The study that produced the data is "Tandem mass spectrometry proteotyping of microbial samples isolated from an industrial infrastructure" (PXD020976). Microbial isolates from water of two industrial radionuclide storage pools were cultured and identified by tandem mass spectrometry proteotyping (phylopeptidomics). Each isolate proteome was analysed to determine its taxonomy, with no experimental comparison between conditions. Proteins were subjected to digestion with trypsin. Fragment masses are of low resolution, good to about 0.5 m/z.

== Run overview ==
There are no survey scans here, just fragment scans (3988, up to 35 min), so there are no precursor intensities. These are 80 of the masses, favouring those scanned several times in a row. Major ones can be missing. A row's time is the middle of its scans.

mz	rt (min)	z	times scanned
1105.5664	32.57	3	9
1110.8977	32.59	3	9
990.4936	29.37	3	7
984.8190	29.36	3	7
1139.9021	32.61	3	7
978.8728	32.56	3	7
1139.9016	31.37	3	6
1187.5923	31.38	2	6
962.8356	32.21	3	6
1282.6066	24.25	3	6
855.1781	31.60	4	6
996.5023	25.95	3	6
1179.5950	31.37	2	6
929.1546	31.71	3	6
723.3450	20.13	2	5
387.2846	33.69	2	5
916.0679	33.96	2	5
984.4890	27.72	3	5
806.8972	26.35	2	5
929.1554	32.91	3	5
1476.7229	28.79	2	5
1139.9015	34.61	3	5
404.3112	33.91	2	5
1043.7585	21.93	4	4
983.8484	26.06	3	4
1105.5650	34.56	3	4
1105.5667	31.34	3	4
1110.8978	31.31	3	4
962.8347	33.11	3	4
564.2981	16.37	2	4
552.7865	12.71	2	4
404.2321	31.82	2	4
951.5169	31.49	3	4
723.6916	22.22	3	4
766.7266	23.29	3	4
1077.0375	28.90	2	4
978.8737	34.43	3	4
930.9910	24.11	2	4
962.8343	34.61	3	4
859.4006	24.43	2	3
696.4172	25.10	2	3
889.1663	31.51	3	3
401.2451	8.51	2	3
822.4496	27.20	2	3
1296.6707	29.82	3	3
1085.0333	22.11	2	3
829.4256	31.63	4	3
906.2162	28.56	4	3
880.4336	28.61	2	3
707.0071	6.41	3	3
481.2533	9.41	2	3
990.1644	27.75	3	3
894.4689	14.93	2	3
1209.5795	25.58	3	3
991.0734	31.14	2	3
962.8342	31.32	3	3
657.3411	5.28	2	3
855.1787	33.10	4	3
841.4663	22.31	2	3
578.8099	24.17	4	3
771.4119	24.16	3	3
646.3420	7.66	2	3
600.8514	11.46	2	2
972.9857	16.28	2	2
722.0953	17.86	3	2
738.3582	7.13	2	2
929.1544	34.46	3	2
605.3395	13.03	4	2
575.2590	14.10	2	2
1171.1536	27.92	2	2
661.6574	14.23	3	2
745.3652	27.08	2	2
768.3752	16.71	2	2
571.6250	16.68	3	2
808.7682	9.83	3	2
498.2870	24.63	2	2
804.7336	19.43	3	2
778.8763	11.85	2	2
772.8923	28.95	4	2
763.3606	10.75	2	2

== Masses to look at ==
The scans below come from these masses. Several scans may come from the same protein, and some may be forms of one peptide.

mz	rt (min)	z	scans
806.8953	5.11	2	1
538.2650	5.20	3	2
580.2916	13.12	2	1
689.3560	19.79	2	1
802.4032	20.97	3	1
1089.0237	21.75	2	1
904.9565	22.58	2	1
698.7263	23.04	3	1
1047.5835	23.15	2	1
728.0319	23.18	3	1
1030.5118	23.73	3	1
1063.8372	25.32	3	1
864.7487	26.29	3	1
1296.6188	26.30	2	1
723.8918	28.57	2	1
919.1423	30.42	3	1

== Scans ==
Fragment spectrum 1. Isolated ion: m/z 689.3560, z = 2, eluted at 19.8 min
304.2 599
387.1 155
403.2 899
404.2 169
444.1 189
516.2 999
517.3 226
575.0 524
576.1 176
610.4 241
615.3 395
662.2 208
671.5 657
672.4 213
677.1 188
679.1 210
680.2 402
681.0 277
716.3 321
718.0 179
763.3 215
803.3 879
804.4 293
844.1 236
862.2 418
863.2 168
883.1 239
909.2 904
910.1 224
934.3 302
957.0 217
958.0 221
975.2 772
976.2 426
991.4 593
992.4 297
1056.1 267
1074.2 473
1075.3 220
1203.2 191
Interpretation: SADLGMSTVLVER (confidence 99%)
Protein: Dihydrolipoyl dehydrogenase (lpdA, A0ABM9IMQ1, Ralstonia pickettii)
Marked peaks: y2 (304.2), b4 (387.1), y3 (403.2), y3 13C (404.2), b5 (444.1), y4 (516.2), y4 13C (517.3), b6 (575.0), b6 13C (576.1), y11++ (610.4), y5 (615.3), b7 (662.2), prec-H2O++ (680.2), y6 (716.3), b8 (763.3), y7 (803.3), y7 13C (804.4), b9-H2O (844.1), b9 (862.2), b9 13C (863.2), y8 (934.3), b10 (975.2), b10 13C (976.2), y9 (991.4), y9 13C (992.4), b11 (1074.2), b11 13C (1075.3)

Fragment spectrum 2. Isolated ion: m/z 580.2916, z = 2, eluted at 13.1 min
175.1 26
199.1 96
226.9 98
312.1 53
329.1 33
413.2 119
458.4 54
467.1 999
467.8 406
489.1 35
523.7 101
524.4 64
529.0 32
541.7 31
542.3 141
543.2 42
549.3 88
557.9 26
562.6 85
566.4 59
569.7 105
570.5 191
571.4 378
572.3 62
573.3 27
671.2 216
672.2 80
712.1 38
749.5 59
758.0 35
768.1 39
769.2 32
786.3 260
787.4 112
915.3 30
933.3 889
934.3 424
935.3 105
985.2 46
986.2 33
Interpretation: LIFDEETHR (confidence 99%)
Protein: Dihydrolipoyl dehydrogenase (lpdA, A0ABM9IMQ1, Ralstonia pickettii)
Marked peaks: y1 (175.1), a2 (199.1), b2 (226.9), y2 (312.1), y3 (413.2), y7++ (467.1), b4 (489.1), y8++ (523.7), y4 (542.3), y4 13C (543.2), prec-H2O++ (571.4), y5 (671.2), y5 13C (672.2), y6 (786.3), y6 13C (787.4), y7-H2O (915.3), y7 (933.3), y7 13C (934.3)

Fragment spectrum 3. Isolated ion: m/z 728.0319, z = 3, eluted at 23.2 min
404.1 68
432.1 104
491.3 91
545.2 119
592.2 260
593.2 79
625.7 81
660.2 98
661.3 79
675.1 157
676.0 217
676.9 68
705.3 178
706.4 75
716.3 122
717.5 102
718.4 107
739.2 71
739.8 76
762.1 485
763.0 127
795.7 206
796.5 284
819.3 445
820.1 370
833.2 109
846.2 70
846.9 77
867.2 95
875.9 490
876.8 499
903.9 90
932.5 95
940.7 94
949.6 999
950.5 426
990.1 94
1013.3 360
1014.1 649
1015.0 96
Interpretation: GVGAFLDPNHLEVQLTDGDGK (confidence 99%)
Protein: Dihydrolipoyl dehydrogenase (lpdA, A0ABM9IMQ1, Ralstonia pickettii)
Marked peaks: a5 (404.1), b5 (432.1), y5 (491.3), b6 (545.2), y6 (592.2), y6 13C (593.2), b12++ (625.7), b7 (660.2), b13++ (675.1), y7 (705.3), y7 13C (706.4), b14++ (739.8), y14++ (762.1), b15++ (795.7), y15++ (819.3), y8 (833.2), b16++ (846.9), y16++ (875.9), b17++ (903.9), y9 or b18++ (932.5), y17++ (949.6), b19++ (990.1), y19++ (1013.3)

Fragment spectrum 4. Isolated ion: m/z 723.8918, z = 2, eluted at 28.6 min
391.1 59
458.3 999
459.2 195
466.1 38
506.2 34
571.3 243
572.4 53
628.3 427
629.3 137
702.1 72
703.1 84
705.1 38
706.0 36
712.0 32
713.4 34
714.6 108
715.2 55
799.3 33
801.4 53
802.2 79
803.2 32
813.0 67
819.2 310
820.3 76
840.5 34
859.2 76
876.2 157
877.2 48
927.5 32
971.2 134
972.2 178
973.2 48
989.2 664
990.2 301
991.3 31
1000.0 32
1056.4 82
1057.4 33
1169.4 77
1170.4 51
Interpretation: NYIDTLVGLPWR (confidence 99%)
Protein: Lon protease (lon, A0A2N4TL70, Ralstonia pickettii)
Marked peaks: b3 (391.1), y3 (458.3), y3 13C (459.2), b4 (506.2), y4 (571.3), y4 13C (572.4), y5 (628.3), y5 13C (629.3), b6-H2O (702.1), b6-NH3 (703.1), prec-H2O++ (714.6), b7-H2O (801.4), b7-NH3 (802.2), b7-NH3 13C (803.2), b7 (819.2), b7 13C (820.3), y7 (840.5), b8-NH3 (859.2), b8 (876.2), b8 13C (877.2), b9-H2O (971.2), b9-NH3 (972.2), b9-NH3 13C (973.2), b9 (989.2), b9 13C (990.2), y9 (1056.4), y9 13C (1057.4)

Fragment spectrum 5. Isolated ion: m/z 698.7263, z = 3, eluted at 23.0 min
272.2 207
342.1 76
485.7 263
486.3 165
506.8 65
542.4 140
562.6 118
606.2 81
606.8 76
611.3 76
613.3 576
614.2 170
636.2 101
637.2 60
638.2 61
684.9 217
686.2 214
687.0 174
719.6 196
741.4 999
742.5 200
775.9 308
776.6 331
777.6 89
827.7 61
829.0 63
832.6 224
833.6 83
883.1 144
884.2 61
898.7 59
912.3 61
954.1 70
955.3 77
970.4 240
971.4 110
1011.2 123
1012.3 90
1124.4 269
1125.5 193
Interpretation: AIIAAGSEAVKLPFIPEDPR (confidence 99%)
Protein: Dihydrolipoyl dehydrogenase (lpdA, A0ABM9IMQ1, Ralstonia pickettii)
Marked peaks: y2 (272.2), y8++ (485.7), y9++ (542.4), b12++ (562.6), y10++ (606.2), b13++ (611.3), y5 (613.3), y5 13C (614.2), b14++ (684.9), b15++ (741.4), y15++ (827.7), b10 (883.1), b10 13C (884.2), y17++ (898.7), b18++ (912.3), y18++ (955.3), y8 (970.4), y8 13C (971.4), b12 (1124.4), b12 13C (1125.5)

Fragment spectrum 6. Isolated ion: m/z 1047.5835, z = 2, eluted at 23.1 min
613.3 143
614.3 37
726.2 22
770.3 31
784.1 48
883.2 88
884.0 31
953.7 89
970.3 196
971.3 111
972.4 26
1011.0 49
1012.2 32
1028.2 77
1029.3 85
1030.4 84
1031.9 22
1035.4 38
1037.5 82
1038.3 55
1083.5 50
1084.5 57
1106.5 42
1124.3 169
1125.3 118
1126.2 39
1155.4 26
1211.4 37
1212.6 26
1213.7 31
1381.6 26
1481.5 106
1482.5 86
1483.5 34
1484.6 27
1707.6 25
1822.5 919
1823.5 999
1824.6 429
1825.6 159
Same neutral mass as scan 5, at another charge and at about the same time. The peaks in common include that scan's b10, b12, y5 and y8.
Interpretation: AIIAAGSEAVKLPFIPEDPR (confidence 99%)
Protein: Dihydrolipoyl dehydrogenase (lpdA, A0ABM9IMQ1, Ralstonia pickettii)
Marked peaks: y5 (613.3), y5 13C (614.3), y6 (726.2), b9 (784.1), b10 (883.2), b10 13C (884.0), y8 (970.3), y8 13C (971.3), y9 (1083.5), b12-H2O (1106.5), b12 (1124.3), b12 13C (1125.3), y10 (1211.4), y10 13C (1212.6), y12 (1381.6), b15 (1481.5), b15 13C (1482.5), b18 (1822.5), b18 13C (1823.5)

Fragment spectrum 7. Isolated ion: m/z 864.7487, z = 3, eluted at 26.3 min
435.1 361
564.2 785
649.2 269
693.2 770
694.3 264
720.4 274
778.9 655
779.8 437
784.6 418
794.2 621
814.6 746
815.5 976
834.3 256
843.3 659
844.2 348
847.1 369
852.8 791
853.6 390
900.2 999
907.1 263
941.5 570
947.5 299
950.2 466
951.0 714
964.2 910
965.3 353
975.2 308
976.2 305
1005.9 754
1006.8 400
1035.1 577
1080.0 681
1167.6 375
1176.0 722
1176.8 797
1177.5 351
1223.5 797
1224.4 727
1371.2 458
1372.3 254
Interpretation: QIPSVAYTDPEVAWAGLTEEQC[+57.0215]K (confidence 90%)
Protein: Dihydrolipoyl dehydrogenase (lpdA, A0ABM9IMQ1, Ralstonia pickettii)
Marked peaks: y3 (435.1), y4 (564.2), y5 (693.2), y5 13C (694.3), y6 (794.2), b15++ (814.6), b16-H2O++ (834.3), b16++ (843.3), b17++ (900.2), y7 (907.1), b18-H2O++ (941.5), a9 or y8-NH3 (947.5), b18++ (951.0), y8 (964.2), y8 13C (965.3), b9 (975.2), b19-H2O++ (1005.9), b20++ (1080.0), y21++ (1176.0), b22++ (1223.5)

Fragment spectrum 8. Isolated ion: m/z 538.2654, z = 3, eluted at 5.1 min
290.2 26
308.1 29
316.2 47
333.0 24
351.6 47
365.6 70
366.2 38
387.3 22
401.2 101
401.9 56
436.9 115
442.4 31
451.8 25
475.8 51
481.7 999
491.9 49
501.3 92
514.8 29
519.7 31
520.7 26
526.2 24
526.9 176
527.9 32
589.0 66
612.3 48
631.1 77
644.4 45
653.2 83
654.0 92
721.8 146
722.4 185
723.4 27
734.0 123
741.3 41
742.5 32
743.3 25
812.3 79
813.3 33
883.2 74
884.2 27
Interpretation: AVHEGHVAAEAAHGEK (confidence 99%)
Protein: Dihydrolipoyl dehydrogenase (lpdA, A0ABM9IMQ1, Ralstonia pickettii)
Marked peaks: b3 (308.1), y3 (333.0), b8++ (401.2), b9++ or b4 (436.9), y14+++ (481.7), b10++ (501.3), y6 (612.3), b6 (631.1), y13++ (653.2), y14++ (721.8), b15++ (734.0), y7 (741.3), y8 (812.3), y8 13C (813.3), y9 (883.2), y9 13C (884.2)

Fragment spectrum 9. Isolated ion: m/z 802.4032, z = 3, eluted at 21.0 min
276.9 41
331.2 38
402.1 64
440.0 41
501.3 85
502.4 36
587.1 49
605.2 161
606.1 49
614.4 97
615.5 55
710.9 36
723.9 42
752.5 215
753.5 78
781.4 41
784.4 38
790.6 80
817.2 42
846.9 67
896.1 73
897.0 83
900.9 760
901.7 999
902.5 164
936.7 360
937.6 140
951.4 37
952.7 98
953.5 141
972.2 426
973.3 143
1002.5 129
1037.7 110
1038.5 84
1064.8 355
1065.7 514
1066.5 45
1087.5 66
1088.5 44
Interpretation: FEGEAAPAEPQRYDMVLVAVGR (confidence 99%)
Protein: Dihydrolipoyl dehydrogenase (lpdA, A0ABM9IMQ1, Ralstonia pickettii)
Marked peaks: b2 (276.9), y3 (331.2), y4 (402.1), y5 (501.3), y5 13C (502.4), b6-H2O (587.1), b6 (605.2), b6 13C (606.1), y6 (614.4), b13++ (723.9), y13++ (752.5), b14++ (781.4), y14++ (817.2), b15++ (846.9), y16++ (900.9), y17++ (936.7), y18++ (972.2), b18++ (1002.5), y20++ (1064.8), b20++ (1087.5)

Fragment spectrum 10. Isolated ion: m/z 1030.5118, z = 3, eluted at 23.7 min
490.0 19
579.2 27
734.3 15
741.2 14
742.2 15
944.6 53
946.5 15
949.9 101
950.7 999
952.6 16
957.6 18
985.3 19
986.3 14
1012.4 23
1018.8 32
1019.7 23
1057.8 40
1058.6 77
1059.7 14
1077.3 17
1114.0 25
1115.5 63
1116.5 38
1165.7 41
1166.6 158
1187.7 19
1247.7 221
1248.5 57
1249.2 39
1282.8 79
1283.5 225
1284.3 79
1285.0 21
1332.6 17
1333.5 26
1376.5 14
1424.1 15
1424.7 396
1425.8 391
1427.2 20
Interpretation: QIPSVAYTDPEVAWAGLTEEQC[+57.0215]KAQGIK (confidence 90%)
Protein: Dihydrolipoyl dehydrogenase (lpdA, A0ABM9IMQ1, Ralstonia pickettii)
Marked peaks: b6-NH3 (579.2), b18++ (950.7), y20++ (1115.5), y22++ (1247.7), b12-H2O (1282.8), b12-NH3 or y23++ (1283.5), y26++ (1424.7)

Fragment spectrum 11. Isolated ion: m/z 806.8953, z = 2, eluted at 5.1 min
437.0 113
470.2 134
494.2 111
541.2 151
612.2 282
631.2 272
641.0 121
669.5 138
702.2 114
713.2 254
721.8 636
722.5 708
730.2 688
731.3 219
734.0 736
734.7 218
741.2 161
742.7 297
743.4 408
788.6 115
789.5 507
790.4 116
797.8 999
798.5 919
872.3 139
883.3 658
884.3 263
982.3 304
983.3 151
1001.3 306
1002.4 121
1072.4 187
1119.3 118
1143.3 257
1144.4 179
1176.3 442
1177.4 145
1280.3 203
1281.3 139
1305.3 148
Same neutral mass as scan 8, at another charge and at about the same time. Recurring here: that scan's b6, b15++, y6, y7, y9 and y14++.
Interpretation: AVHEGHVAAEAAHGEK (confidence 99%)
Protein: Dihydrolipoyl dehydrogenase (lpdA, A0ABM9IMQ1, Ralstonia pickettii)
Marked peaks: b4 (437.0), y4 (470.2), b5 (494.2), y5 (541.2), y6 (612.2), b6 (631.2), a7 (702.2), y14++ (721.8), b7 (730.2), b7 13C (731.3), b15++ (734.0), y7 (741.2), prec-H2O++ (797.8), b9 (872.3), y9 (883.3), y9 13C (884.3), y10 (982.3), b10 (1001.3), b10 13C (1002.4), b11 (1072.4), y11 (1119.3), b12 (1143.3), b12 13C (1144.4), y12 (1176.3), y12 13C (1177.4), b13 (1280.3), b13 13C (1281.3), y13 (1305.3)

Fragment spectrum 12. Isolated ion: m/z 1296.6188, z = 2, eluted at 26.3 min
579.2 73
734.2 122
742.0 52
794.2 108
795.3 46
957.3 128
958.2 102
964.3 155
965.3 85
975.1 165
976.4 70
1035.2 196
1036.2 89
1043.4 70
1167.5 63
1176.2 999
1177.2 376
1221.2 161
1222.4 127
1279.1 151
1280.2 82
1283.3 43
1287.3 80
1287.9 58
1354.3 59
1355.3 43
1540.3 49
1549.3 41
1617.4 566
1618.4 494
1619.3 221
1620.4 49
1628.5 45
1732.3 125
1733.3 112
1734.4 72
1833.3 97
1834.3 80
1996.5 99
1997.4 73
The same neutral mass as scan 7, in a different charge state and at about the same time. The peaks in common include scan 7's b9, y6, y8 and y21++.
Interpretation: QIPSVAYTDPEVAWAGLTEEQC[+57.0215]K (confidence 90%)
Protein: Dihydrolipoyl dehydrogenase (lpdA, A0ABM9IMQ1, Ralstonia pickettii)
Marked peaks: b6-NH3 (579.2), b7-NH3 (742.0), y6 (794.2), y6 13C (795.3), b9-H2O (957.3), y8 (964.3), y8 13C (965.3), b9 (975.1), y9 (1035.2), y9 13C (1036.2), y21++ (1176.2), y10 (1221.2), y10 13C (1222.4), b12-NH3 (1283.3), prec-H2O++ (1287.3), b13-NH3 (1354.3), b13-NH3 13C (1355.3), b14-NH3 (1540.3), y14 (1617.4), y14 13C (1618.4), b15 (1628.5), y16 (1833.3), y16 13C (1834.3), y17 (1996.5), y17 13C (1997.4)

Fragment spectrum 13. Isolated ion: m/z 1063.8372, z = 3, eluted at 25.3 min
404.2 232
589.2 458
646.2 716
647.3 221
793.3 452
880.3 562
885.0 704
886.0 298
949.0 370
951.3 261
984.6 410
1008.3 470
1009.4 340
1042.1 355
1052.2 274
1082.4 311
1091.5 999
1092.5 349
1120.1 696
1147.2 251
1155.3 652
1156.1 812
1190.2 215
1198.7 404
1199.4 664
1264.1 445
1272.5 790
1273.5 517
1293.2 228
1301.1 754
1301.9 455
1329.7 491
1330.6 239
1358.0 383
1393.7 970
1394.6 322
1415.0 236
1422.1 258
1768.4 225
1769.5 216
Interpretation: GVAAQGNAPARDEAAIADAFADVGASFGGGAGGDR (confidence 90%)
Protein: Zinc protease (R38712_03646, A0ABN9I6D1, Ralstonia pickettii)
Marked peaks: y4 (404.2), y7 (589.2), y8 (646.2), y8 13C (647.3), y9 (793.3), y10 (880.3), b20++ (949.0), y11 (951.3), b21++ (984.6), y12 (1008.3), y12 13C (1009.4), b22++ (1042.1), b23++ (1091.5), b24++ (1120.1), b25++ (1155.3), b26-H2O++ (1190.2), b26++ (1199.4), b27++ (1272.5), b28++ (1301.1), b29++ (1329.7), b30++ (1358.0), b31++ (1393.7), b32++ (1422.1)

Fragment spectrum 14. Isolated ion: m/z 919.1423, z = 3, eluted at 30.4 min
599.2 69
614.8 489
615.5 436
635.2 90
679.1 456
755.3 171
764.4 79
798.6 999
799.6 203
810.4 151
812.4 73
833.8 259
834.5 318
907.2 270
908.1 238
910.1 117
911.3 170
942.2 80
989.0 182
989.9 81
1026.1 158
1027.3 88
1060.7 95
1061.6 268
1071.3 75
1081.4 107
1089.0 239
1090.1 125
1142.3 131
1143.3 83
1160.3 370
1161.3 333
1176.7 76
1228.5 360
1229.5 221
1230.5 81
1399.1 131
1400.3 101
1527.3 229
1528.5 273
Interpretation: GLTYSIGSYFAPAAQPGPFELALQTR (confidence 90%)
Protein: Zinc protease (R38712_03646, A0ABN9I6D1, Ralstonia pickettii)
Marked peaks: y11++ (614.8), b6 (635.2), y12++ (679.1), b15-H2O++ (755.3), b15++ (764.4), y15++ (798.6), y7-H2O (812.4), y16++ (833.8), y17++ (907.2), b9 (942.2), y18++ (989.0), y20++ (1060.7), b10-H2O (1071.3), b11-H2O (1142.3), b11-H2O 13C (1143.3), b11 (1160.3), b11 13C (1161.3), b23++ (1176.7), y11 (1228.5), y11 13C (1229.5)

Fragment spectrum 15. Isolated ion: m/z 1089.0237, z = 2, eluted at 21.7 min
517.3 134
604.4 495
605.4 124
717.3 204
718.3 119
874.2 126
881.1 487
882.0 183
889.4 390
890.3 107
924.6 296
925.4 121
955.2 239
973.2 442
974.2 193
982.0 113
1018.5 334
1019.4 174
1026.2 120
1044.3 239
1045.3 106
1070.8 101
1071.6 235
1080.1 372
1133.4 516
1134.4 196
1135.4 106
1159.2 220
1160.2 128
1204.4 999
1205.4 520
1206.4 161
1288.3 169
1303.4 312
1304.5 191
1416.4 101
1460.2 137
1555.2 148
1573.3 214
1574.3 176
Interpretation: LTDSPSC[+57.0215]LVADEGDISGTLAR (confidence 99%)
Protein: Chaperone protein HtpG (htpG, A0ABM9ILC4, Ralstonia pickettii)
Marked peaks: y5 (517.3), y6 (604.4), y6 13C (605.4), y7 (717.3), y7 13C (718.3), b8 (874.2), y17++ (881.1), y9 (889.4), y9 13C (890.3), y18++ (924.6), b9-H2O (955.2), b9 (973.2), b9 13C (974.2), y19++ (982.0), y10 (1018.5), y10 13C (1019.4), b10-H2O (1026.2), b10 (1044.3), b10 13C (1045.3), prec-H2O++ (1080.1), y11 (1133.4), y11 13C (1134.4), b11 (1159.2), b11 13C (1160.2), y12 (1204.4), y12 13C (1205.4), b12 (1288.3), y13 (1303.4), y13 13C (1304.5), y14 (1416.4), b15 (1573.3), b15 13C (1574.3)

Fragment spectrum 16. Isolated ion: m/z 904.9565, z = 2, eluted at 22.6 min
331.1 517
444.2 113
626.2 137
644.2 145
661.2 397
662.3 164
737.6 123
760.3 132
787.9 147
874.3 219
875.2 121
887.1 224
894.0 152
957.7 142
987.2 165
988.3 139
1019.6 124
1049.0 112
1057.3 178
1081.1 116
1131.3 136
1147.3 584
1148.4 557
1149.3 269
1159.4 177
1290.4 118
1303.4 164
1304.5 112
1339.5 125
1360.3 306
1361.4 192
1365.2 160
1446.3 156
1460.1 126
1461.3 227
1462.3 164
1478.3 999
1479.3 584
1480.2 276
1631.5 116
Interpretation: FSTLGGVC[+57.0215]LNVGC[+57.0215]IPSK (confidence 99%)
Protein: Dihydrolipoyl dehydrogenase (lpdA, A0ABM9IMQ1, Ralstonia pickettii)
Marked peaks: y3 (331.1), y4 (444.2), b7-H2O (644.2), y6 (661.2), y14++ (737.6), y7 (760.3), y15++ (787.9), y8 (874.3), y8 13C (875.2), y9 (987.2), b10 (1049.0), b11-NH3 (1131.3), y10 (1147.3), y12 (1303.4), y12 13C (1304.5), y13 (1360.3), y13 13C (1361.4), b13 (1365.2), b14-NH3 (1461.3), b14-NH3 13C (1462.3), b14 (1478.3), b14 13C (1479.3)

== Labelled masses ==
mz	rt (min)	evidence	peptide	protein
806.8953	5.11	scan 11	AVHEGHVAAEAAHGEK	lpdA
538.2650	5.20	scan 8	AVHEGHVAAEAAHGEK	lpdA
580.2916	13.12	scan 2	LIFDEETHR	lpdA
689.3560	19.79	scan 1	SADLGMSTVLVER	lpdA
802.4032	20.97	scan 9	FEGEAAPAEPQRYDMVLVAVGR	lpdA
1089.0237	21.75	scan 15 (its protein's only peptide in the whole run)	LTDSPSC[+57.0215]LVADEGDISGTLAR	htpG (rests on one peptide)
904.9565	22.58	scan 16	FSTLGGVC[+57.0215]LNVGC[+57.0215]IPSK	lpdA
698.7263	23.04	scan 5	AIIAAGSEAVKLPFIPEDPR	lpdA
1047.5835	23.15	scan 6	AIIAAGSEAVKLPFIPEDPR	lpdA
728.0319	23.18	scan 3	GVGAFLDPNHLEVQLTDGDGK	lpdA
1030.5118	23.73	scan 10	QIPSVAYTDPEVAWAGLTEEQC[+57.0215]KAQGIK	lpdA
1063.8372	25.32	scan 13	GVAAQGNAPARDEAAIADAFADVGASFGGGAGGDR	Zinc protease (A0ABN9I6D1)
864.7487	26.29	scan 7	QIPSVAYTDPEVAWAGLTEEQC[+57.0215]K	lpdA
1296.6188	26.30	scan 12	QIPSVAYTDPEVAWAGLTEEQC[+57.0215]K	lpdA
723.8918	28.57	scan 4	NYIDTLVGLPWR	lon
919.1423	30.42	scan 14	GLTYSIGSYFAPAAQPGPFELALQTR	Zinc protease (A0ABN9I6D1)

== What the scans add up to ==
- Scans 1, 2, 3, 5, 6, 7, 8, 9, 10, 11, 12 and 16: 9 peptides of Dihydrolipoyl dehydrogenase (lpdA, A0ABM9IMQ1, Ralstonia pickettii). These scans cover residues 138-167, 228-248, 262-281, 373-394, 445-460, 467-494 and 520-528 of its 593 residues.
- Scans 13 and 14: 2 peptides of Zinc protease (R38712_03646, A0ABN9I6D1, Ralstonia pickettii). These scans cover residues 82-116 and 317-342 of its 450 residues.